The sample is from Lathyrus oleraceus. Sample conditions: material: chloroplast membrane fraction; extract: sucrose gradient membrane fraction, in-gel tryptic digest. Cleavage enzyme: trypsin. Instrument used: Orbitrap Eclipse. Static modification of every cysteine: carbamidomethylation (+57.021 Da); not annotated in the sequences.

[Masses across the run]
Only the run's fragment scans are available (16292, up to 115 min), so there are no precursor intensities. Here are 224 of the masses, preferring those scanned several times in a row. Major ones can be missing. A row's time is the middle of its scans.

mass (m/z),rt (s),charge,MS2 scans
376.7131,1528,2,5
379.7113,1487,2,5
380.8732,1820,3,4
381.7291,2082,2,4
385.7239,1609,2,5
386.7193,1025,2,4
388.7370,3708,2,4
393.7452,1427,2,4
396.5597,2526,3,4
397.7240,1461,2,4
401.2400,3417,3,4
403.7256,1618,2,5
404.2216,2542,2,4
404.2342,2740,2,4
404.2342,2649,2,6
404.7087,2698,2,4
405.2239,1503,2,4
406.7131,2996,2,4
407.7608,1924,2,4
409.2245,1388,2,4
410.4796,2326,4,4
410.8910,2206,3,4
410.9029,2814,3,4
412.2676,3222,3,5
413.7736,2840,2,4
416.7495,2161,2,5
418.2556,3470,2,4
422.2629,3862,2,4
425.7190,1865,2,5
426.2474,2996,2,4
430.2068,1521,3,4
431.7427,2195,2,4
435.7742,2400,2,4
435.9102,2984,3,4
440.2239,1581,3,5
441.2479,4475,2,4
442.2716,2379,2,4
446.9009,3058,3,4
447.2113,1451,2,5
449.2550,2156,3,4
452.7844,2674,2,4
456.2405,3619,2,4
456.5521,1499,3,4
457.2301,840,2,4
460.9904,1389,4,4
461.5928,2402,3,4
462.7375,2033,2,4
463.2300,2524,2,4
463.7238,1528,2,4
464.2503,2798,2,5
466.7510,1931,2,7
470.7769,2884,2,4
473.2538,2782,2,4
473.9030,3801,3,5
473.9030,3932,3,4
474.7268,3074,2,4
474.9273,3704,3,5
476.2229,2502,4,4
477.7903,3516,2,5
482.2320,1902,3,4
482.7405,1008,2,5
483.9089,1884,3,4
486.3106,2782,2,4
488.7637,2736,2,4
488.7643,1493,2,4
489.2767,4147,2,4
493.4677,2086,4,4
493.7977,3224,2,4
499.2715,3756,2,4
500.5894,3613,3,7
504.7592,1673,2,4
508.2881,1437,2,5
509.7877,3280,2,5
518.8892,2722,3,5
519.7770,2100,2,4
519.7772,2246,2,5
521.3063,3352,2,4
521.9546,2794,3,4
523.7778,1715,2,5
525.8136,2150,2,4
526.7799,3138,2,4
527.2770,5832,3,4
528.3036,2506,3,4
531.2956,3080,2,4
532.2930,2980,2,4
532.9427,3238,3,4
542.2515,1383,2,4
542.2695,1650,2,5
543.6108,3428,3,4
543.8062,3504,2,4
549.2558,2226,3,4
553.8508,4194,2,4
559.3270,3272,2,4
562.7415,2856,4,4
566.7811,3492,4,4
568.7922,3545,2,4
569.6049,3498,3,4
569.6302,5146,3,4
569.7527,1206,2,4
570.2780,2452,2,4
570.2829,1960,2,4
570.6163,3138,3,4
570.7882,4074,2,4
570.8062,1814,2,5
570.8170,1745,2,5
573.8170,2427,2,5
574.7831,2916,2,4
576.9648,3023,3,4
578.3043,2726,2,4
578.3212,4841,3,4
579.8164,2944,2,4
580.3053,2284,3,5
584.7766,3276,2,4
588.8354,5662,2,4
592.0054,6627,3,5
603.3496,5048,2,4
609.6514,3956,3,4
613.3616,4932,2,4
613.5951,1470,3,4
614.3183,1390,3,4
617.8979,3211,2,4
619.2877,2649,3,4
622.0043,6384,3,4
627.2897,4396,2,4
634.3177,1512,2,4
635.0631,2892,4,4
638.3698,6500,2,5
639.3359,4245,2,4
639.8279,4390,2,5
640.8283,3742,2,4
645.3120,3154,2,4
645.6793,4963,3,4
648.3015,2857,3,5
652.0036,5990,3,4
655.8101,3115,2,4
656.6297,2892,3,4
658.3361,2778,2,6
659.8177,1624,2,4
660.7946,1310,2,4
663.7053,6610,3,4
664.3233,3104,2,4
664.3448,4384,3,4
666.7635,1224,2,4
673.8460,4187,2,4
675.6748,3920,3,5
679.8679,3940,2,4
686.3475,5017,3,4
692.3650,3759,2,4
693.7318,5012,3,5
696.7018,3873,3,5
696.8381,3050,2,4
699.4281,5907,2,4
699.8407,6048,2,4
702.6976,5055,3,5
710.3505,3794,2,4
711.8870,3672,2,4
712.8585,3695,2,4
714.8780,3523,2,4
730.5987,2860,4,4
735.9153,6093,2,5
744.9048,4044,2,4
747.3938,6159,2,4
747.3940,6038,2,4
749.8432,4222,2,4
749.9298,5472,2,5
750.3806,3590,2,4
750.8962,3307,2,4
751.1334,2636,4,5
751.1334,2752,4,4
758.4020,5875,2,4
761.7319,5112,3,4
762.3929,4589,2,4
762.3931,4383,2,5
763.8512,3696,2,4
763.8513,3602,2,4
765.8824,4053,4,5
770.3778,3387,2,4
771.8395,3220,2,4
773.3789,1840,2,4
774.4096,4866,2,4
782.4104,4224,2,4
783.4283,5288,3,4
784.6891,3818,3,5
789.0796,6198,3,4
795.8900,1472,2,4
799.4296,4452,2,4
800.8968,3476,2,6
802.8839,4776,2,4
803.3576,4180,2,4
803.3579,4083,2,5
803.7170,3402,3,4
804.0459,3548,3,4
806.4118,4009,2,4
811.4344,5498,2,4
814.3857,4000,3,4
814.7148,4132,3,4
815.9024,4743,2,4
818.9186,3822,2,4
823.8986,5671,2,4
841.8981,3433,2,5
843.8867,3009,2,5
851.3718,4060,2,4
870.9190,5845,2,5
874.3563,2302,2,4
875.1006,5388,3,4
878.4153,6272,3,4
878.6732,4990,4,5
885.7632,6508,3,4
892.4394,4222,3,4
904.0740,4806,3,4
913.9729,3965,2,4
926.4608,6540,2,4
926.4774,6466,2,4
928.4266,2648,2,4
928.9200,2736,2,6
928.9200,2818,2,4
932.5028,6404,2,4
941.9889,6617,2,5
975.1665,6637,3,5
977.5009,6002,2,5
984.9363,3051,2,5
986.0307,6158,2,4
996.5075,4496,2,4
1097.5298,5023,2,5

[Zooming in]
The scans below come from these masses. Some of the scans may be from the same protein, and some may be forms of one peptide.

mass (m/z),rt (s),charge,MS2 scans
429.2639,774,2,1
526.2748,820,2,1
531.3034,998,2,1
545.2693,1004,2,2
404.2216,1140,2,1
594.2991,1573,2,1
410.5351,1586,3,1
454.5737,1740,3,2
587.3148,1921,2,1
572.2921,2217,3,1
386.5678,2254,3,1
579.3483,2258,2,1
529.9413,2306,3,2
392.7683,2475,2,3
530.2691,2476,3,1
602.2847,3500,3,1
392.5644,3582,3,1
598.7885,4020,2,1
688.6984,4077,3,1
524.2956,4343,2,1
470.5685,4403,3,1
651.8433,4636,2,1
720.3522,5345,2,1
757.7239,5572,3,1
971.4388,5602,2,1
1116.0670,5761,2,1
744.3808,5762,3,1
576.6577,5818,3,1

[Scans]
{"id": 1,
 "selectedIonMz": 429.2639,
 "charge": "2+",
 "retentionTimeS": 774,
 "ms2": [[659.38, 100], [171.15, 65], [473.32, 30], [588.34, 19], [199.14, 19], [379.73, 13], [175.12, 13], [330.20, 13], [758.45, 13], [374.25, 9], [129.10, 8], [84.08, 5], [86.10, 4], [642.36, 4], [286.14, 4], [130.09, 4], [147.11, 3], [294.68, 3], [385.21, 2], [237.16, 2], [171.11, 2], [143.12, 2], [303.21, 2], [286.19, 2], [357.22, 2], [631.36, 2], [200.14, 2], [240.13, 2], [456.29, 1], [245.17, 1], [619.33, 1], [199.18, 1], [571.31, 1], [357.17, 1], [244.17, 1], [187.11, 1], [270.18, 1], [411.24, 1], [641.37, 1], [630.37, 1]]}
Assigned peaks: 175.12 is y1+; 303.21 is y2+; 374.25 is y3+; 473.32 is y4+; 237.16 is y4++; 588.34 is y5+; 294.68 is y5++; 659.38 is y6+; 330.20 is y6++; 758.45 is y7+; 379.73 is y7++; 199.14 is b2+; 270.18 is b3+; 385.21 is b4+; 286.19 is y2-NH3+; 357.22 is y3-NH3+; 456.29 is y4-NH3+; 571.31 is y5-NH3+; 641.37 is y6-H2O+; 642.36 is y6-NH3+; 171.15 is a2+; 143.12 is internal VA-CO; 171.11 is internal VA; 200.14 is internal AK; 286.14 is internal VAD; 357.17 is internal ADVA; 84.08 is imm. K-NH3
Call: VVADVAKR 99%

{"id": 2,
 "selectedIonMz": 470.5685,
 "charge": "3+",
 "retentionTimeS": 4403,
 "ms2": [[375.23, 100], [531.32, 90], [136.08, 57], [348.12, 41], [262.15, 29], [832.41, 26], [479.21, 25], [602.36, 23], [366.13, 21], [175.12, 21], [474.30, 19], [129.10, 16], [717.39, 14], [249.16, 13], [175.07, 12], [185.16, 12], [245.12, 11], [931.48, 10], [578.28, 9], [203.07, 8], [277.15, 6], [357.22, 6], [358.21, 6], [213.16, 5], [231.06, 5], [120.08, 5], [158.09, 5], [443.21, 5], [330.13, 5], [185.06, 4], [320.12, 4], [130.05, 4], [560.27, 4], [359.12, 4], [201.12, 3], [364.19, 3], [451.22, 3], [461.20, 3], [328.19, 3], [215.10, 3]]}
Assigned peaks: 175.12 is y1+; 262.15 is y2+; 375.23 is y3+; 474.30 is y4+; 531.32 is y5+; 602.36 is y6+; 717.39 is y7+; 832.41 is y8+; 931.48 is y9+; 203.07 is b2+; 366.13 is b3+; 479.21 is b4+; 578.28 is b5+; 158.09 is y1-NH3+; 245.12 is y2-NH3+; 357.22 is y3-H2O+; 358.21 is y3-NH3+; 185.06 is b2-H2O+; 348.12 is b3-H2O+; 461.20 is b4-H2O+; 560.27 is b5-H2O+; 175.07 is a2+; 451.22 is a4+; 185.16 is internal LV-CO; 201.12 is internal LS; 213.16 is internal LV; 215.10 is internal VD; 231.06 is internal DD; 249.16 is internal YL-CO; 277.15 is internal YL; 328.19 is internal LVD; 330.13 is internal VDD; 359.12 is internal DDAG; 364.19 is internal SYL; 443.21 is internal LVDD; 136.08 is imm. Y
Call: DSYLVDDAGVLSR 99%

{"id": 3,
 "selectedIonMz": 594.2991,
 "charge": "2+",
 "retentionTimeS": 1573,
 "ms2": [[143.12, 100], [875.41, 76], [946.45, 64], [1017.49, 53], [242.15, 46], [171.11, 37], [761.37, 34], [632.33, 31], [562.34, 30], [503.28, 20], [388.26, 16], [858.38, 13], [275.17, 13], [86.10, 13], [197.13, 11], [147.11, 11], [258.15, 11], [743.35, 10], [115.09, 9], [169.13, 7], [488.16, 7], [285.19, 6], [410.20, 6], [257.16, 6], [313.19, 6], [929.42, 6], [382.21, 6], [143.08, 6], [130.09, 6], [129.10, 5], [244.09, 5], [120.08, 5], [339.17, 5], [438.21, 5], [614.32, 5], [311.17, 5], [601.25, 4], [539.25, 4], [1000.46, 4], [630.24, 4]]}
Assigned peaks: 147.11 is y1+; 275.17 is y2+; 388.26 is y3+; 503.28 is y4+; 632.33 is y5+; 761.37 is y6+; 875.41 is y7+; 438.21 is y7++; 946.45 is y8+; 1017.49 is y9+; 171.11 is b2+; 242.15 is b3+; 313.19 is b4+; 129.10 is y1-H2O+; 130.09 is y1-NH3+; 257.16 is y2-H2O+; 258.15 is y2-NH3+; 614.32 is y5-H2O+; 858.38 is y7-NH3+; 929.42 is y8-NH3+; 1000.46 is y9-NH3+; 410.20 is b5-NH3+; 539.25 is b6-NH3+; 143.12 is a2+; 285.19 is a4+; 115.09 is internal AA-CO; 143.08 is internal AA; 244.09 is internal NE; 488.16 is internal NEED; 86.10 is imm. L/I
Call: GLAANEEDLQK 99%

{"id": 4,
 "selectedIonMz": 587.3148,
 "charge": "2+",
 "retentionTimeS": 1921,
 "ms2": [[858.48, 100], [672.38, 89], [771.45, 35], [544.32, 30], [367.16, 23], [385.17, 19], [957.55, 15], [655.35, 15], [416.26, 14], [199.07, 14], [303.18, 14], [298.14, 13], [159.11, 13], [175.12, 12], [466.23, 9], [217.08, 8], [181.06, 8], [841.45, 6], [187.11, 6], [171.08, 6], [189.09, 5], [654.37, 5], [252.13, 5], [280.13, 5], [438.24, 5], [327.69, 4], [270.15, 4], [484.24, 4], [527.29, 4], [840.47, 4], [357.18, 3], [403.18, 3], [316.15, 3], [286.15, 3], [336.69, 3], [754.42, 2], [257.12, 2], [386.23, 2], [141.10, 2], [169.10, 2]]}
Assigned peaks: 175.12 is y1+; 303.18 is y2+; 416.26 is y3+; 544.32 is y4+; 672.38 is y5+; 336.69 is y5++; 771.45 is y6+; 386.23 is y6++; 858.48 is y7+; 957.55 is y8+; 217.08 is b2+; 316.15 is b3+; 403.18 is b4+; 286.15 is y2-NH3+; 527.29 is y4-NH3+; 655.35 is y5-NH3+; 754.42 is y6-NH3+; 840.47 is y7-H2O+; 841.45 is y7-NH3+; 199.07 is b2-H2O+; 298.14 is b3-H2O+; 385.17 is b4-H2O+; 484.24 is b5-H2O+; 189.09 is a2+; 159.11 is internal SV-CO; 169.10 is internal SV-H2O; 187.11 is internal SV; 257.12 is internal QQ
Call: ESVSVQQLQR 99%

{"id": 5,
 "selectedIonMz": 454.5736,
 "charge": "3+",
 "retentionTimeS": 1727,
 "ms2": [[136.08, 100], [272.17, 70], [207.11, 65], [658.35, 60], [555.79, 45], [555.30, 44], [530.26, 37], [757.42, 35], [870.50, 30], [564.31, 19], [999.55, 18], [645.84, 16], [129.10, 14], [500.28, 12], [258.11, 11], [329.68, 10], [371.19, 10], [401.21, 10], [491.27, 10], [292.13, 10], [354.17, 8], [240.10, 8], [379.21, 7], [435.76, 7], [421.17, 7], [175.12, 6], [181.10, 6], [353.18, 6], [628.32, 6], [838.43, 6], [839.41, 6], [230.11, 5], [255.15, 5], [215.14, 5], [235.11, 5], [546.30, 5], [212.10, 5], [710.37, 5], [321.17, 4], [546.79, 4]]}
Assigned peaks: 175.12 is y1+; 272.17 is y2+; 401.21 is y3+; 530.26 is y4+; 658.35 is y5+; 329.68 is y5++; 757.42 is y6+; 379.21 is y6++; 870.50 is y7+; 435.76 is y7++; 999.55 is y8+; 500.28 is y8++; 564.31 is y9++; 645.84 is y10++; 235.11 is b2+; 255.15 is y2-NH3+; 321.17 is y5-NH3++; 491.27 is y8-H2O++; 555.30 is y9-H2O++; 555.79 is y9-NH3++; 207.11 is a2+; 230.11 is internal QE-CO; 240.10 is internal QE-H2O; 258.11 is internal QE; 292.13 is internal YQ; 353.18 is internal QEL-H2O; 371.19 is internal QEL; 421.17 is internal YQE; 136.08 is imm. Y
Call: AYQELVKEEPR 99%

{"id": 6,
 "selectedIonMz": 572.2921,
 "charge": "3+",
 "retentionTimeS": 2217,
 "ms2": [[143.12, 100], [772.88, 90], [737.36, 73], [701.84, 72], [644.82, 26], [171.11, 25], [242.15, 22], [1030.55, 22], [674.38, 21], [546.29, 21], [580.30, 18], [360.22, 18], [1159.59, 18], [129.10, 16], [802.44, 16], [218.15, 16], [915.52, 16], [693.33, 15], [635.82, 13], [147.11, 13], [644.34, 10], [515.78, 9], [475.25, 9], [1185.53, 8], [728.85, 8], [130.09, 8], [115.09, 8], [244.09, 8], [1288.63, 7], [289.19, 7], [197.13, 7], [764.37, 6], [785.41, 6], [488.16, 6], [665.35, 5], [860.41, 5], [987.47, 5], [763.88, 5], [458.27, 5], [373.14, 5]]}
Compared with scan 3, the neutral mass is about 527.27 Da heavier. Recurring here: scan 3's b2+, b3+ and y1+. Moved by the same mass: that scan's y2+ to 802.44 (y8+ here), y3+ to 915.52 (y9+ here), y4+ to 1030.55 (y10+ here), y5+ to 1159.59 (y11+ here), y6+ to 1288.63 (y12+ here).
Assigned peaks: 147.11 is y1+; 218.15 is y2+; 289.19 is y3+; 360.22 is y4+; 475.25 is y5+; 546.29 is y6+; 674.38 is y7+; 802.44 is y8+; 915.52 is y9+; 458.27 is y9++; 1030.55 is y10+; 515.78 is y10++; 1159.59 is y11+; 580.30 is y11++; 1288.63 is y12+; 644.82 is y12++; 701.84 is y13++; 737.36 is y14++; 772.88 is y15++; 171.11 is b2+; 242.15 is b3+; 129.10 is y1-H2O+; 130.09 is y1-NH3+; 785.41 is y8-NH3+; 635.82 is y12-H2O++; 693.33 is y13-NH3++; 728.85 is y14-NH3++; 763.88 is y15-H2O++; 764.37 is y15-NH3++; 143.12 is a2+; 244.09 is internal NE; 373.14 is internal NEE; 488.16 is internal NEED
Call: GLAANEEDLQKADAAAK 99%

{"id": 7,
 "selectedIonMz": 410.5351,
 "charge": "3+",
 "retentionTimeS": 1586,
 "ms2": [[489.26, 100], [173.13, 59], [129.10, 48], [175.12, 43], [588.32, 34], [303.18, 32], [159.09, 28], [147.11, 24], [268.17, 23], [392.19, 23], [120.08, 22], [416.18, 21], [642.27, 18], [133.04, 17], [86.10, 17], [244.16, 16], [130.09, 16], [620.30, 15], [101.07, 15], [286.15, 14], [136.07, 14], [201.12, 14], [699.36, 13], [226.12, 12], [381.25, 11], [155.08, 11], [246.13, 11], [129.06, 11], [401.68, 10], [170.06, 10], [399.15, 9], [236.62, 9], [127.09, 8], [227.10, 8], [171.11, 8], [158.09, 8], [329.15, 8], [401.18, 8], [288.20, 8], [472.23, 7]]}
Assigned peaks: 175.12 is y1+; 303.18 is y2+; 489.26 is y3+; 588.32 is y4+; 416.18 is b4+; 642.27 is b6+; 158.09 is y1-NH3+; 286.15 is y2-NH3+; 472.23 is y3-NH3+; 236.62 is y3-NH3++; 699.36 is y5-H2O+; 226.12 is b2-H2O+; 227.10 is b2-NH3+; 399.15 is b4-NH3+; 127.09 is internal GP-CO; 155.08 is internal GP; 101.07 is imm. Q; 159.09 is imm. W
Call: DKDGPEVWQR 98%

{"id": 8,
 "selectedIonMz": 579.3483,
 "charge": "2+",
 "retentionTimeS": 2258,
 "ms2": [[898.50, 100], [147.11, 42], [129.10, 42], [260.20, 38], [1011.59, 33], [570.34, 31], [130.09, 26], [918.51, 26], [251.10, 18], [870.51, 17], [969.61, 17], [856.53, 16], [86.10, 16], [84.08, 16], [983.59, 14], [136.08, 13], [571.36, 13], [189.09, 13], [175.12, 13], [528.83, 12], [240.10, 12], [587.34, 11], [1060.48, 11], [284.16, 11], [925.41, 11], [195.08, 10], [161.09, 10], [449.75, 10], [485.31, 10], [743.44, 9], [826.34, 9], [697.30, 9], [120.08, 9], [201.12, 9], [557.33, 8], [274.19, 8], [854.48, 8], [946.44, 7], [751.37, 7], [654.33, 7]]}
Assigned peaks: 147.11 is y1+; 260.20 is y2+; 587.34 is y5+; 743.44 is y6+; 856.53 is y7+; 969.61 is y8+; 485.31 is y8++; 528.83 is y9++; 189.09 is b2+; 571.36 is b5+; 898.50 is b8+; 449.75 is b8++; 1011.59 is b9+; 129.10 is y1-H2O+; 130.09 is y1-NH3+; 284.16 is b3-H2O+; 161.09 is a2+; 870.51 is a8+; 983.59 is a9+; 570.34 is precursor-H2O++; 201.12 is internal SL; 84.08 is imm. K-NH3; 86.10 is imm. L/I
Call: TSLLRPTELK 99%

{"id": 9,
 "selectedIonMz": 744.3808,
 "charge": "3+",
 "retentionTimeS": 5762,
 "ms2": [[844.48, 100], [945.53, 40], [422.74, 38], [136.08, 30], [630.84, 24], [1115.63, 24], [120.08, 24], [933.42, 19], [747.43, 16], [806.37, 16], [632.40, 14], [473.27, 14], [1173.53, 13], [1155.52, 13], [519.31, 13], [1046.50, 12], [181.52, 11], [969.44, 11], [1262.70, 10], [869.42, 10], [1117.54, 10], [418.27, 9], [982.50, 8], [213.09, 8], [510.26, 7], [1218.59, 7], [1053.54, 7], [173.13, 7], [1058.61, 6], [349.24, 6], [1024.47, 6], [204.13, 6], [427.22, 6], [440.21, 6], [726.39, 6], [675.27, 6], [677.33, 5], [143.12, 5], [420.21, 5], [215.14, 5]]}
Assigned peaks: 204.13 is y2+; 418.27 is y4+; 519.31 is y5+; 632.40 is y6+; 747.43 is y7+; 844.48 is y8+; 422.74 is y8++; 945.53 is y9+; 473.27 is y9++; 1058.61 is y10+; 1115.63 is y11+; 1262.70 is y12+; 677.33 is b7+; 806.37 is b8+; 969.44 is b9+; 1173.53 is b11+; 1155.52 is b11-H2O+; 173.13 is a2+; 213.09 is internal PD; 215.14 is internal IT; 427.22 is internal ITPD; 120.08 is imm. F; 136.08 is imm. Y
Call: LSYGGAQEYFGITPDITTLGK 99%

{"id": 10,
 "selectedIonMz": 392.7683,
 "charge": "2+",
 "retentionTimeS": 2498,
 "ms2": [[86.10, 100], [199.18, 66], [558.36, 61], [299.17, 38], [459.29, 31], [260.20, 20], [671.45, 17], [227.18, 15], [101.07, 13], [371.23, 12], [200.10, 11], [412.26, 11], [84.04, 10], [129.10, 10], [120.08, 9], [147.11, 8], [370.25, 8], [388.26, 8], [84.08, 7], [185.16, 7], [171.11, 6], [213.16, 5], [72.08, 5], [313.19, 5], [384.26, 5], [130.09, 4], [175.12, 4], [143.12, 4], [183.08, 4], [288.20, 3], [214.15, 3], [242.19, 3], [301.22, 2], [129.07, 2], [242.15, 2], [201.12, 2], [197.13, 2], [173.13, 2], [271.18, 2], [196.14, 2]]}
Assigned peaks: 147.11 is y1+; 260.20 is y2+; 388.26 is y3+; 459.29 is y4+; 558.36 is y5+; 671.45 is y6+; 227.18 is b2+; 129.10 is y1-H2O+; 130.09 is y1-NH3+; 242.19 is y2-H2O+; 370.25 is y3-H2O+; 371.23 is y3-NH3+; 199.18 is a2+; 143.12 is internal VA-CO; 171.11 is internal VA; 185.16 is internal LV-CO; 200.10 is internal AQ; 213.16 is internal LV; 214.15 is internal QI-CO; 242.15 is internal QI; 299.17 is internal VAQ; 313.19 is internal AQI; 412.26 is internal LVAQ; 72.08 is imm. V; 84.04 is imm. Q-NH3; 84.08 is imm. K-NH3; 86.10 is imm. L/I; 101.07 is imm. Q
Call: LLVAQIK 99%

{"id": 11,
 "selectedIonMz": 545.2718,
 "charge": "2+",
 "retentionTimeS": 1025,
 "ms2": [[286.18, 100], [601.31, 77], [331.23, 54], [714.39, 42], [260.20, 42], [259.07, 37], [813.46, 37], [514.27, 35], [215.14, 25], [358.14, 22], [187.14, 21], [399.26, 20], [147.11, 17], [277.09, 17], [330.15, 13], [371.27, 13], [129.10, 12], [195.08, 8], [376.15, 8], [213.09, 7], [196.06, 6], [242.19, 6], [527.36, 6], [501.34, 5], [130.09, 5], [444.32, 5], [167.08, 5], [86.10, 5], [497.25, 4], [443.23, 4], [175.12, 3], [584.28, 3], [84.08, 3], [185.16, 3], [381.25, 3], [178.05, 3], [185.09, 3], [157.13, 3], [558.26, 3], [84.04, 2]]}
Assigned peaks: 175.12 is y1+; 514.27 is y4+; 601.31 is y5+; 714.39 is y6+; 813.46 is y7+; 277.09 is b2+; 376.15 is b3+; 497.25 is y4-NH3+; 584.28 is y5-NH3+; 213.09 is b2-CH4SO+; 259.07 is b2-H2O+; 358.14 is b3-H2O+; 558.26 is b5-H2O+; 167.08 is internal SP-H2O; 185.09 is internal SP; 84.04 is imm. E-H2O; 86.10 is imm. L/I
Call: EM(ox)VISPQNR 99%

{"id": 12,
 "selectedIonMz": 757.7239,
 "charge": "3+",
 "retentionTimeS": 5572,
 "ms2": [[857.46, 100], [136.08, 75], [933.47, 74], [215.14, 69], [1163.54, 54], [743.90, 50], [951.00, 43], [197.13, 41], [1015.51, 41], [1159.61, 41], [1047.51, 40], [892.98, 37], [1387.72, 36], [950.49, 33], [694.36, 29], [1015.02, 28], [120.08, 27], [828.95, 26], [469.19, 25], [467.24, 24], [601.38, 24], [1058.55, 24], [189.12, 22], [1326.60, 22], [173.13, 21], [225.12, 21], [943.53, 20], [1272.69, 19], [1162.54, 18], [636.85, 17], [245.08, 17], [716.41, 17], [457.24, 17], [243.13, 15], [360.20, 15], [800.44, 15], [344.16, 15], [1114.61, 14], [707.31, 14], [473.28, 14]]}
Assigned peaks: 360.20 is y3+; 473.28 is y4+; 601.38 is y5+; 716.41 is y6+; 943.53 is y8+; 1058.55 is y9+; 1159.61 is y10+; 1272.69 is y11+; 636.85 is y11++; 1387.72 is y12+; 694.36 is y12++; 743.90 is y13++; 800.44 is y14++; 828.95 is y15++; 857.46 is y16++; 892.98 is y17++; 950.49 is y18++; 1015.02 is y19++; 243.13 is b2+; 225.12 is b2-H2O+; 469.19 is b4-H2O+; 215.14 is a2+; 245.08 is internal ED; 951.00 is y18++ isotope; 1015.51 is y19++ isotope
Call: ELEDAGGLVDLTDNLDKLQGR 99%

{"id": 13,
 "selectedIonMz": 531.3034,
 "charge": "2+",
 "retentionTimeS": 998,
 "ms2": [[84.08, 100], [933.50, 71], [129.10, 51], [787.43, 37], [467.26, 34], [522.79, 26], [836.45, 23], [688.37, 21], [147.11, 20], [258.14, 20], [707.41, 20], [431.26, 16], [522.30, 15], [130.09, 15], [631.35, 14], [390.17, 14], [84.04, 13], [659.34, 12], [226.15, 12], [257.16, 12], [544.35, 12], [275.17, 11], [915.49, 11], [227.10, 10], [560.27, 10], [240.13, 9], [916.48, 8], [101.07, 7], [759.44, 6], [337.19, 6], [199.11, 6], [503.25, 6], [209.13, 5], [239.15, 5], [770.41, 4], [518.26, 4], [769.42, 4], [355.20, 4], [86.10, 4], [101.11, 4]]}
Assigned peaks: 147.11 is y1+; 275.17 is y2+; 431.26 is y4+; 544.35 is y5+; 707.41 is y6+; 836.45 is y7+; 933.50 is y8+; 467.26 is y8++; 226.15 is b2+; 355.20 is b3+; 518.26 is b4+; 631.35 is b5+; 688.37 is b6+; 787.43 is b7+; 915.49 is b8+; 129.10 is y1-H2O+; 130.09 is y1-NH3+; 257.16 is y2-H2O+; 258.14 is y2-NH3+; 916.48 is y8-NH3+; 209.13 is b2-NH3+; 337.19 is b3-H2O+; 769.42 is b7-H2O+; 770.41 is b7-NH3+; 101.11 is a1+; 759.44 is a7+; 522.30 is precursor-H2O++; 522.79 is precursor-NH3++; 199.11 is internal PE-CO; 227.10 is internal PE; 390.17 is internal PEY; 503.25 is internal PEYL; 560.27 is internal PEYLG; 659.34 is internal PEYLGV; 84.04 is imm. E-H2O; 84.08 is imm. K-NH3; 86.10 is imm. L/I; 101.07 is imm. Q
Call: KPEYLGVQK 99%

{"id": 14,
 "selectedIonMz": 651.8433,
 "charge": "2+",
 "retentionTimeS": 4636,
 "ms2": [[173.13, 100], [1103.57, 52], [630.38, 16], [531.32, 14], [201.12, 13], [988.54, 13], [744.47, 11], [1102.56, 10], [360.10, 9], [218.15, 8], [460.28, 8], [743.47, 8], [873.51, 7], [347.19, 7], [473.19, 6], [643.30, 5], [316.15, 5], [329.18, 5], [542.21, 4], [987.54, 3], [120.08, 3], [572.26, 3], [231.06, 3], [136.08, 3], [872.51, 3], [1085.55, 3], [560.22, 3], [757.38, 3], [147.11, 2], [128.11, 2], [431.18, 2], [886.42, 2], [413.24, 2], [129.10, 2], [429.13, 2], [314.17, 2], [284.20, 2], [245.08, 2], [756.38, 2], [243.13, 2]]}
Assigned peaks: 147.11 is y1+; 218.15 is y2+; 347.19 is y3+; 460.28 is y4+; 531.32 is y5+; 630.38 is y6+; 743.47 is y7+; 872.51 is y8+; 987.54 is y9+; 1102.56 is y10+; 201.12 is b2+; 316.15 is b3+; 431.18 is b4+; 560.22 is b5+; 129.10 is y1-H2O+; 329.18 is y3-H2O+; 542.21 is b5-H2O+; 173.13 is a2+; 231.06 is internal DD; 243.13 is internal EI; 245.08 is internal DE; 284.20 is internal IVA; 314.17 is internal ALE; 360.10 is internal DDE; 413.24 is internal EIVA; 473.19 is internal IDDE
Call: SIDDEIVALEAK 99%

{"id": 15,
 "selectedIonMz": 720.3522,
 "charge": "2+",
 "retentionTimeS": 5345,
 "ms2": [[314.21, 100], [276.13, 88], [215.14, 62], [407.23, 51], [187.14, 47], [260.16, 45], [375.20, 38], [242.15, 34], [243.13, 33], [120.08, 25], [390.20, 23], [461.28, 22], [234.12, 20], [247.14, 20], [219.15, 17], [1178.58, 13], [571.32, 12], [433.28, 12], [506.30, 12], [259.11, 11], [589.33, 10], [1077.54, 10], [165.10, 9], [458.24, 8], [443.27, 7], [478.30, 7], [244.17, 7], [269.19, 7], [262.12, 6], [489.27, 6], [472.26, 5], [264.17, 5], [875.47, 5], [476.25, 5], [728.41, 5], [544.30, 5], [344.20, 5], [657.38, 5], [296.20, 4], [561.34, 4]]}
Assigned peaks: 244.17 is y2+; 544.30 is y4+; 657.38 is y5+; 728.41 is y6+; 875.47 is y7+; 1077.54 is y9+; 1178.58 is y10+; 262.12 is b2+; 234.12 is a2+; 120.08 is imm. F
Call: NFTSDFALNWPK 90%

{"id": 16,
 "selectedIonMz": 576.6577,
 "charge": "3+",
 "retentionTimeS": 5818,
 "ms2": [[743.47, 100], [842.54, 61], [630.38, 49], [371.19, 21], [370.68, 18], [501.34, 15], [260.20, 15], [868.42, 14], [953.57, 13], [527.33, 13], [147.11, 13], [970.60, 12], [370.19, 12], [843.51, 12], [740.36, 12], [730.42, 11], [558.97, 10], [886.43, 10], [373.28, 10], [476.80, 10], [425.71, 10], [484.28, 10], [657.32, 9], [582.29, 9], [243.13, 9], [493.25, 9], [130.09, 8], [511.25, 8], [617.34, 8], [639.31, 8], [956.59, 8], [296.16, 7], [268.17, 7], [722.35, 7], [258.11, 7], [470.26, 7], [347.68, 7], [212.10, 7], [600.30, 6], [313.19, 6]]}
Assigned peaks: 147.11 is y1+; 260.20 is y2+; 373.28 is y3+; 501.34 is y4+; 630.38 is y5+; 743.47 is y6+; 842.54 is y7+; 970.60 is y8+; 313.19 is b3+; 600.30 is b6+; 657.32 is b7+; 886.43 is b9+; 130.09 is y1-NH3+; 953.57 is y8-NH3+; 476.80 is y8-H2O++; 296.16 is b3-NH3+; 511.25 is b5-H2O+; 582.29 is b6-H2O+; 639.31 is b7-H2O+; 740.36 is b8-H2O+; 868.42 is b9-H2O+; 243.13 is internal IE; 258.11 is internal EQ; 371.19 is internal LEQ; 470.26 is internal QVLE; 484.28 is internal LEQI
Call: QAIESAGTQVLEQILK 99%
Likely interfering peptide: VPLILGIWGGK, charge 2, m/z 576.86; its peaks: 617.34 is y6+; 730.42 is y7+; 843.51 is y8+; 956.59 is y9+

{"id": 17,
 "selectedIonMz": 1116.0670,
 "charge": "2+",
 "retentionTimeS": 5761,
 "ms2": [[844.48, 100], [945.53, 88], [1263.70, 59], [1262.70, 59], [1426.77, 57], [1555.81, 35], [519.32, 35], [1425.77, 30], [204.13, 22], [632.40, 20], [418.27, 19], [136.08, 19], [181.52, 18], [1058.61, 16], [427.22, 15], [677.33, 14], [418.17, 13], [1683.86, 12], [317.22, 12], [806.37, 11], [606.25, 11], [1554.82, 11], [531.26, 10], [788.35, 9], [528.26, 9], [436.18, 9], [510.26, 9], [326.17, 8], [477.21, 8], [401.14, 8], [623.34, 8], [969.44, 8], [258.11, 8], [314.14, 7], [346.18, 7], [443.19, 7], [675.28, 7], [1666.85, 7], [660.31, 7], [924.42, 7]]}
The same neutral mass as scan 9, at another charge and at about the same time. Recurring here: scan 9's y2+, y4+, y5+, y6+, y8+, y9+, y10+ and y12+.
Assigned peaks: 204.13 is y2+; 317.22 is y3+; 418.27 is y4+; 519.32 is y5+; 632.40 is y6+; 844.48 is y8+; 945.53 is y9+; 1058.61 is y10+; 1262.70 is y12+; 1425.77 is y13+; 1554.82 is y14+; 677.33 is b7+; 806.37 is b8+; 969.44 is b9+; 623.34 is y12-NH3++; 346.18 is b3-H2O+; 531.26 is b6-H2O+; 660.31 is b7-NH3+; 788.35 is b8-H2O+; 258.11 is internal QE; 326.17 is internal PDI; 427.22 is internal ITPD; 528.26 is internal PDITT; 136.08 is imm. Y; 1263.70 is y12+ isotope
Call: LSYGGAQEYFGITPDITTLGK 99%

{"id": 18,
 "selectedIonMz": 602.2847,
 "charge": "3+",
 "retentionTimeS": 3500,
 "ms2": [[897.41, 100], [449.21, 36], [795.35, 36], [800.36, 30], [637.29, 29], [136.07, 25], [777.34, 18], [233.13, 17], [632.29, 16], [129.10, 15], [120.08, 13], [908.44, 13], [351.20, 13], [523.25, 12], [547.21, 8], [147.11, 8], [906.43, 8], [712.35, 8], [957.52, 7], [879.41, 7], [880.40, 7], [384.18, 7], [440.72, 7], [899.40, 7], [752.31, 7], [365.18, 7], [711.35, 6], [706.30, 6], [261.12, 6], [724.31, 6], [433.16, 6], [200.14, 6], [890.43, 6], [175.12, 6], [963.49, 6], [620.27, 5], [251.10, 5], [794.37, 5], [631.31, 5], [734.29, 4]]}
Assigned peaks: nothing assigned
Call: unassigned

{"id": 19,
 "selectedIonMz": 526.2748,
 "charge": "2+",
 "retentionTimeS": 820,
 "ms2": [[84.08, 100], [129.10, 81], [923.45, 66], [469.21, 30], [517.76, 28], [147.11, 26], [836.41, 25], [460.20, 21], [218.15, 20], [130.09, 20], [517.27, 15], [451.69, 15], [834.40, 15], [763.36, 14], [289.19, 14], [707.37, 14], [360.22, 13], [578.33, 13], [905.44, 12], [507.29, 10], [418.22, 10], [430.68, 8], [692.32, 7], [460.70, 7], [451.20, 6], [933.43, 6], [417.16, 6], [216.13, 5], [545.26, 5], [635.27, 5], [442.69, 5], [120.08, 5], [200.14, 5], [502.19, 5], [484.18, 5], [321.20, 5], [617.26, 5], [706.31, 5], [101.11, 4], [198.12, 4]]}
Assigned peaks: 147.11 is y1+; 218.15 is y2+; 289.19 is y3+; 360.22 is y4+; 507.29 is y5+; 578.33 is y6+; 707.37 is y7+; 836.41 is y8+; 923.45 is y9+; 216.13 is b2+; 545.26 is b5+; 692.32 is b6+; 763.36 is b7+; 834.40 is b8+; 905.44 is b9+; 129.10 is y1-H2O+; 130.09 is y1-NH3+; 200.14 is y2-H2O+; 198.12 is b2-H2O+; 101.11 is a1+; 517.27 is precursor-H2O++; 517.76 is precursor-NH3++; 417.16 is internal SEEA; 84.08 is imm. K-NH3; 120.08 is imm. F
Call: KSEEAFAAAK 99%

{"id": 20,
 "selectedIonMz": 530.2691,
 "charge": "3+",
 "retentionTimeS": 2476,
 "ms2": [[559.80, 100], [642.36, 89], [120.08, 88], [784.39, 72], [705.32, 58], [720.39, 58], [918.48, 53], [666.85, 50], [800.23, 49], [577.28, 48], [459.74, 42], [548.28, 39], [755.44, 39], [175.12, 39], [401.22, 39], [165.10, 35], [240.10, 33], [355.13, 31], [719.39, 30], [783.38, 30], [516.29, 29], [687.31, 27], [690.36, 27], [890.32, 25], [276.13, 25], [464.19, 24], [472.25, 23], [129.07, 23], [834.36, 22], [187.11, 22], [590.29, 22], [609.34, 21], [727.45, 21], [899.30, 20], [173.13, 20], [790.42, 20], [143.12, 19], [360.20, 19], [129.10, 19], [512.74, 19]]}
Assigned peaks: 175.12 is y1+; 360.20 is y3+; 590.29 is y5+; 705.32 is y6+; 834.36 is y7+; 472.25 is b4+; 642.36 is b6+; 755.44 is b7+; 687.31 is y6-H2O+; 727.45 is a7+
Call: RLDSIGLEN(deam)TEANR 98%

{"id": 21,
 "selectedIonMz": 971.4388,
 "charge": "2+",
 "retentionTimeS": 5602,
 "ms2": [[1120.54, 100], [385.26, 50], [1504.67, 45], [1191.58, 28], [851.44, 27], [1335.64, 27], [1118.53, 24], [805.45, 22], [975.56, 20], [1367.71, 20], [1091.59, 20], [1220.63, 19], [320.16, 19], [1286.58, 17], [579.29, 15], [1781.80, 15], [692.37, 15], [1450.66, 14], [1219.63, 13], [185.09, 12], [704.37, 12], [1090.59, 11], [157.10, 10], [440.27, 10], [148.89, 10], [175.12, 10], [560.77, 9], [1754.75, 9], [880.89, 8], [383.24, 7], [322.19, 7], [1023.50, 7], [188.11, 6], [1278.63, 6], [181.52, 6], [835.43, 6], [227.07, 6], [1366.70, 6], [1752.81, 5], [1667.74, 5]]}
Assigned peaks: 175.12 is y1+; 322.19 is y2+; 579.29 is y4+; 692.37 is y5+; 805.45 is y6+; 975.56 is y8+; 1090.59 is y9+; 1219.63 is y10+; 1366.70 is y11+; 227.07 is b2-H2O+; 1220.63 is y10+ isotope
Call: EDSDEFEDGIIIQEFR 99%

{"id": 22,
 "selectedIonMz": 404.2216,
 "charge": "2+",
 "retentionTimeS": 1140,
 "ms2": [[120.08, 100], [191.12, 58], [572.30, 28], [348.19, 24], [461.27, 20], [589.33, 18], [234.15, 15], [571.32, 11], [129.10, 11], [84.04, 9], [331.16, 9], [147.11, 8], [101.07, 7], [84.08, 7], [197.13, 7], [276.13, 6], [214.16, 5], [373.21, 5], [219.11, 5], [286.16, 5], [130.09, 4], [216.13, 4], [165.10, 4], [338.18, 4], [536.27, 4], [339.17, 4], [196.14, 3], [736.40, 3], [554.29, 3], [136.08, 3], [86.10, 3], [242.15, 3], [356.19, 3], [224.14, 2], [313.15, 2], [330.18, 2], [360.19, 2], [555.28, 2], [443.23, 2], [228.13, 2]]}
Assigned peaks: 147.11 is y1+; 234.15 is y2+; 348.19 is y3+; 461.27 is y4+; 589.33 is y5+; 736.40 is y6+; 219.11 is b2+; 129.10 is y1-H2O+; 130.09 is y1-NH3+; 216.13 is y2-H2O+; 330.18 is y3-H2O+; 331.16 is y3-NH3+; 571.32 is y5-H2O+; 572.30 is y5-NH3+; 286.16 is y5-H2O++; 360.19 is y6-NH3++; 443.23 is b4-NH3+; 191.12 is a2+; 214.16 is internal QI-CO; 228.13 is internal IN; 242.15 is internal QI; 276.13 is internal FQ; 356.19 is internal QIN; 84.04 is imm. Q-NH3; 84.08 is imm. K-NH3; 86.10 is imm. L/I; 101.07 is imm. Q; 120.08 is imm. F
Call: AFQINSK 99%

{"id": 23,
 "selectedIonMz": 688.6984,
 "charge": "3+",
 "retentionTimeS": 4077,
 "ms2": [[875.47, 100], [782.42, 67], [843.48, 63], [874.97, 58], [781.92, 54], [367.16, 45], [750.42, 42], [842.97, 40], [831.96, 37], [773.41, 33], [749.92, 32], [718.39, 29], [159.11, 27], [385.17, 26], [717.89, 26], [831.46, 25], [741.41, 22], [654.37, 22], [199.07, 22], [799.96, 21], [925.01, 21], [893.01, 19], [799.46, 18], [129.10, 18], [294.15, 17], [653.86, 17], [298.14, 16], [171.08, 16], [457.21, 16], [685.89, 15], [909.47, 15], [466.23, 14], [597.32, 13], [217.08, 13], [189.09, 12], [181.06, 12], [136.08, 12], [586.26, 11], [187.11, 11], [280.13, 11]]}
Relative to scan 4, the neutral mass is about 890.46 Da heavier. Recurring here: scan 4's b2+. Moved by the same mass, divided by the ion's charge: scan 4's y5++ to 781.92 (y12++ here), y6++ to 831.46 (y13++ here).
Assigned peaks: 294.15 is y2+; 457.21 is y3+; 586.26 is y4+; 909.47 is y7+; 597.32 is y9++; 653.86 is y10++; 717.89 is y11++; 781.92 is y12++; 831.46 is y13++; 874.97 is y14++; 217.08 is b2+; 129.10 is y1-H2O+; 685.89 is y11-CH4SO++; 749.92 is y12-CH4SO++; 773.41 is y12-NH3++; 799.46 is y13-CH4SO++; 842.97 is y14-CH4SO++; 199.07 is b2-H2O+; 298.14 is b3-H2O+; 385.17 is b4-H2O+; 189.09 is a2+; 136.08 is imm. Y; 654.37 is y10++ isotope; 718.39 is y11++ isotope; 750.42 is y12-CH4SO++ isotope; 782.42 is y12++ isotope; 799.96 is y13-CH4SO++ isotope; 831.96 is y13++ isotope; 843.48 is y14-CH4SO++ isotope; 875.47 is y14++ isotope
Call: ESVSVQQLQRPLIEYM(ox)K 99%

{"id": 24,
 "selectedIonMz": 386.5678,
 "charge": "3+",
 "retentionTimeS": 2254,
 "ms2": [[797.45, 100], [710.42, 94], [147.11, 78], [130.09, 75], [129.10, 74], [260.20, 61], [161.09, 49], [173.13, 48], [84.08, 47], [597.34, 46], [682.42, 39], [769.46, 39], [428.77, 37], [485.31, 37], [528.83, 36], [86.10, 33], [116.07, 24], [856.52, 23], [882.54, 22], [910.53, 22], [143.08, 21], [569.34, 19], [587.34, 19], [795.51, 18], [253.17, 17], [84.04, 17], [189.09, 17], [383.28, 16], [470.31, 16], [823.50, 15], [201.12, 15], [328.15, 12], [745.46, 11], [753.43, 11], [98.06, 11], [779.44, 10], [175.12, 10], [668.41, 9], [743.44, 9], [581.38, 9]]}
The same neutral mass as scan 8, in a different charge state and at about the same time. Shared peaks include scan 8's b2+, y1+, y2+, y5+, y6+, y7+, y8++ and y9++.
Assigned peaks: 147.11 is y1+; 260.20 is y2+; 587.34 is y5+; 743.44 is y6+; 856.52 is y7+; 428.77 is y7++; 485.31 is y8++; 528.83 is y9++; 189.09 is b2+; 668.41 is b6+; 769.46 is b7+; 129.10 is y1-H2O+; 130.09 is y1-NH3+; 161.09 is a2+; 173.13 is internal SL-CO; 201.12 is internal SL; 328.15 is internal PTE; 383.28 is internal LLR; 470.31 is internal SLLR; 84.04 is imm. E-H2O; 84.08 is imm. K-NH3; 86.10 is imm. L/I
Call: TSLLRPTELK 99%

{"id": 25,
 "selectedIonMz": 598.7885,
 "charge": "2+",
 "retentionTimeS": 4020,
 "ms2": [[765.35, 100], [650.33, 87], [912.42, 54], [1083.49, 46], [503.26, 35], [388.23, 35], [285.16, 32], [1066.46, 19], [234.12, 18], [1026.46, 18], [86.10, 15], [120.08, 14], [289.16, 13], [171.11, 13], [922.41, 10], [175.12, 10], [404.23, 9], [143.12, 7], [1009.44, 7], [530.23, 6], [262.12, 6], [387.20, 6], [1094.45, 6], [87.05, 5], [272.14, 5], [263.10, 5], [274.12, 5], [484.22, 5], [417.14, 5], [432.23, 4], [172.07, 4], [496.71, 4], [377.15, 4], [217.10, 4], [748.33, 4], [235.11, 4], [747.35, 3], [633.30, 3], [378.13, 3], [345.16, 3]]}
Assigned peaks: 175.12 is y1+; 289.16 is y2+; 388.23 is y3+; 503.26 is y4+; 650.33 is y5+; 765.35 is y6+; 912.42 is y7+; 1026.46 is y8+; 1083.49 is y9+; 171.11 is b2+; 285.16 is b3+; 432.23 is b4+; 272.14 is y2-NH3+; 633.30 is y5-NH3+; 747.35 is y6-H2O+; 748.33 is y6-NH3+; 1009.44 is y8-NH3+; 1066.46 is y9-NH3+; 530.23 is b5-NH3+; 143.12 is a2+; 404.23 is a4+; 172.07 is internal GN; 234.12 is internal NF-CO; 235.11 is internal FD-CO; 262.12 is internal NF; 263.10 is internal FD; 377.15 is internal NFD; 378.13 is internal DFD; 86.10 is imm. L/I; 87.05 is imm. N; 120.08 is imm. F
Call: LGNFDFDVNR 99%

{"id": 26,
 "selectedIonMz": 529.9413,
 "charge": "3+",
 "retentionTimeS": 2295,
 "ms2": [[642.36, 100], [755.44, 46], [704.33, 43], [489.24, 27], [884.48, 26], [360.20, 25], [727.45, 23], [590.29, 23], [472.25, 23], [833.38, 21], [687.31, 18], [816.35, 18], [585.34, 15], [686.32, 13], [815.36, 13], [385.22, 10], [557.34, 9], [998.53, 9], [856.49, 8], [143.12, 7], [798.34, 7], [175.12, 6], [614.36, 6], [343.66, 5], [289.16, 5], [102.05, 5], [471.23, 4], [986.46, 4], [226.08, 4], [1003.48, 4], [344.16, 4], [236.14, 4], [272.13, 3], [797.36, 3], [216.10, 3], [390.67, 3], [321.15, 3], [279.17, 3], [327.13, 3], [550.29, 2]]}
Compared with scan 20, the neutral mass is about 0.98 Da lighter. Shared peaks include that scan's b4+, b6+, b7+, y1+, y3+ and y5+. Shifted by that mass: that scan's y6+ to 704.33, y7+ to 833.38.
Assigned peaks: 175.12 is y1+; 289.16 is y2+; 360.20 is y3+; 489.24 is y4+; 590.29 is y5+; 704.33 is y6+; 833.38 is y7+; 1003.48 is y9+; 385.22 is b3+; 472.25 is b4+; 585.34 is b5+; 642.36 is b6+; 755.44 is b7+; 884.48 is b8+; 998.53 is b9+; 550.29 is b10++; 272.13 is y2-NH3+; 471.23 is y4-H2O+; 686.32 is y6-H2O+; 687.31 is y6-NH3+; 343.66 is y6-H2O++; 344.16 is y6-NH3++; 815.36 is y7-H2O+; 816.35 is y7-NH3+; 986.46 is y9-NH3+; 557.34 is a5+; 614.36 is a6+; 727.45 is a7+; 856.49 is a8+; 216.10 is internal NT; 102.05 is imm. E
Call: RLDSIGLENTEANR 99%

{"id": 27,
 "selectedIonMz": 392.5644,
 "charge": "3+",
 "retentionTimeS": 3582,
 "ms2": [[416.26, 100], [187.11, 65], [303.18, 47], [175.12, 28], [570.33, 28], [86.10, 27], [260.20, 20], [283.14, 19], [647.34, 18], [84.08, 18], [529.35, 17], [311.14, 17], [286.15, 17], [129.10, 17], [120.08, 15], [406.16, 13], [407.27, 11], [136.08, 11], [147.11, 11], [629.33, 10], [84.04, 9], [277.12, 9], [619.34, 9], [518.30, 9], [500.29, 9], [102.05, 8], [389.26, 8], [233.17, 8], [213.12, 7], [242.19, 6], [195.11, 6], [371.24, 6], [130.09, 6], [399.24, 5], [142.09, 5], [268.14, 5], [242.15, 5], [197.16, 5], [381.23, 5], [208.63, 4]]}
Assigned peaks: 175.12 is y1+; 303.18 is y2+; 416.26 is y3+; 208.63 is y3++; 529.35 is y4+; 242.19 is b2+; 389.26 is b3+; 518.30 is b4+; 647.34 is b5+; 286.15 is y2-NH3+; 399.24 is y3-NH3+; 371.24 is b3-H2O+; 500.29 is b4-H2O+; 629.33 is b5-H2O+; 619.34 is a5+; 242.15 is internal LQ; 277.12 is internal FE; 406.16 is internal FEE; 84.04 is imm. E-H2O; 84.08 is imm. K-NH3; 86.10 is imm. L/I; 102.05 is imm. E; 120.08 is imm. F
Call: KLFEEILQR 99%

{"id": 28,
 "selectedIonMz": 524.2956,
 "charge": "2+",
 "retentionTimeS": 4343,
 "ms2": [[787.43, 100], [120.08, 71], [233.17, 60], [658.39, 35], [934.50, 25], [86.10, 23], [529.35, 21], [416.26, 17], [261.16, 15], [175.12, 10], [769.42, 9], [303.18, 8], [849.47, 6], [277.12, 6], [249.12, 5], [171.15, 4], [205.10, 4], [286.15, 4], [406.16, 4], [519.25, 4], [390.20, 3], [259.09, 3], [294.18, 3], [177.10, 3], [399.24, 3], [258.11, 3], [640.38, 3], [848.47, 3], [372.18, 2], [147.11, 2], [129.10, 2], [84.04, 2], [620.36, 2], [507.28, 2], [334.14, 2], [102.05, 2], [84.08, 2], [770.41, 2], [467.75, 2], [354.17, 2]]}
Relative to scan 27, this peptide measures about 128.09 Da lighter. The peaks in common include scan 27's y1+, y2+, y3+ and y4+. Moved by the same mass: that scan's b3+ to 261.16 (b2+ here), b4+ to 390.20 (b3+ here), b5+ to 519.25 (b4+ here).
Assigned peaks: 175.12 is y1+; 303.18 is y2+; 416.26 is y3+; 529.35 is y4+; 658.39 is y5+; 787.43 is y6+; 934.50 is y7+; 467.75 is y7++; 261.16 is b2+; 390.20 is b3+; 519.25 is b4+; 286.15 is y2-NH3+; 399.24 is y3-NH3+; 640.38 is y5-H2O+; 769.42 is y6-H2O+; 770.41 is y6-NH3+; 233.17 is a2+; 249.12 is internal FE-CO; 259.09 is internal EE; 277.12 is internal FE; 354.17 is internal EEI-H2O; 372.18 is internal EEI; 406.16 is internal FEE; 84.04 is imm. E-H2O; 86.10 is imm. L/I; 102.05 is imm. E; 120.08 is imm. F
Call: LFEEILQR 99%

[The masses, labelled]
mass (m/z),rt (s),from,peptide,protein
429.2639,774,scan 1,VVADVAKR,Water stress and hypersensitive response domain-containing protein (A0A9D5A0G8)
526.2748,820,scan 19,KSEEAFAAAK,"glutamate-1-semialdehyde 2,1-aminomutase (A0A9D4WIQ7)"
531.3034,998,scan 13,KPEYLGVQK,DUF1499 domain-containing protein (A0A9D4VWN0)
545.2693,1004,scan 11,EM(ox)VISPQNR,ATP-dependent zinc metalloprotease FTSH 12 (A0A9D4XHG0)
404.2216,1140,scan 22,AFQINSK,Protein TRIGALACTOSYLDIACYLGLYCEROL 2 (A0A9D5B2Y1)
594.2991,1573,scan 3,GLAANEEDLQK,Plastid-lipid-associated protein 6 (A0A9D5A532)
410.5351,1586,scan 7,DKDGPEVWQR,"PsbQ-like protein 3, chloroplastic (A0A9D5AHS7)"
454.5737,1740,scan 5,AYQELVKEEPR,Chloroplast lumen common family protein (A0A9D5B0S9)
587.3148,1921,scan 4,ESVSVQQLQR,Uncharacterized protein (A0A9D4W8E9)
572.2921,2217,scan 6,GLAANEEDLQKADAAAK,Plastid-lipid-associated protein 6 (A0A9D5A532)
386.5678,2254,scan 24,TSLLRPTELK,Inactive ATP-dependent zinc metalloprotease FTSHI 5 (A0A9D4WB26)
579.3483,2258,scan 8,TSLLRPTELK,Inactive ATP-dependent zinc metalloprotease FTSHI 5 (A0A9D4WB26)
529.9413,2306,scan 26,RLDSIGLENTEANR,"Fructose-bisphosphate aldolase 2, chloroplastic (Q01517)"
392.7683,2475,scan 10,LLVAQIK,Chloroplast lumen common family protein (A0A9D5B0S9)
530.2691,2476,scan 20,RLDSIGLEN(deam)TEANR,"Fructose-bisphosphate aldolase 2, chloroplastic (Q01517)"
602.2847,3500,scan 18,no label,-
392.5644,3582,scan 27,KLFEEILQR,Chloroplast lumen common family protein (A0A9D5B0S9)
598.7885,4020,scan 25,LGNFDFDVNR,DUF1499 domain-containing protein (A0A9D4VWN0)
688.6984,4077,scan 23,ESVSVQQLQRPLIEYM(ox)K,Uncharacterized protein (A0A9D4W8E9)
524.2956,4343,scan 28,LFEEILQR,Chloroplast lumen common family protein (A0A9D5B0S9)
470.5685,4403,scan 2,DSYLVDDAGVLSR,TPM domain-containing protein (A0A9D4WBK9)
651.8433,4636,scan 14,SIDDEIVALEAK,GrpE protein homolog (A0A9D4XVC0)
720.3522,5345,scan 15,NFTSDFALNWPK,Uncharacterized protein (A0A9D4VRY9)
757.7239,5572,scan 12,ELEDAGGLVDLTDNLDKLQGR,Plastid-lipid-associated protein 6 (A0A9D5A532)
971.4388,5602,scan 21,EDSDEFEDGIIIQEFR,GrpE protein homolog (A0A9D4XVC0)
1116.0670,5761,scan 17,LSYGGAQEYFGITPDITTLGK,"glutamate-1-semialdehyde 2,1-aminomutase (A0A9D4WIQ7)"
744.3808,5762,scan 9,LSYGGAQEYFGITPDITTLGK,"glutamate-1-semialdehyde 2,1-aminomutase (A0A9D4WIQ7)"
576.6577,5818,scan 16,QAIESAGTQVLEQILK,Uncharacterized protein (A0A9D4W8E9)

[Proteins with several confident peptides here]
- Scans 3, 6 and 12: 3 peptides of Plastid-lipid-associated protein 6 (KIW84_063637, A0A9D5A532). These scans cover residues 89-126 of its 272 residues.
- Scans 4, 16 and 23: 3 peptides of Uncharacterized protein (KIW84_062968, A0A9D4W8E9). These scans cover residues 36-52 and 169-184 of its 216 residues.
- Scans 5, 10, 27 and 28: 4 peptides of Chloroplast lumen common family protein (KIW84_031785, A0A9D5B0S9). These scans cover residues 200-208, 264-270 and 282-292 of its 357 residues.
- Scans 9, 17 and 19: 2 peptides of glutamate-1-semialdehyde 2,1-aminomutase (KIW84_050033, A0A9D4WIQ7). These scans cover residues 53-62 and 295-315 of its 475 residues.
- Scans 13 and 25: 2 peptides of DUF1499 domain-containing protein (KIW84_076473, A0A9D4VWN0). These scans cover residues 74-82 and 192-201 of its 222 residues.
- Scans 14 and 21: 2 peptides of GrpE protein homolog (KIW84_032845, A0A9D4XVC0). These scans cover residues 137-148 and 261-276 of its 329 residues.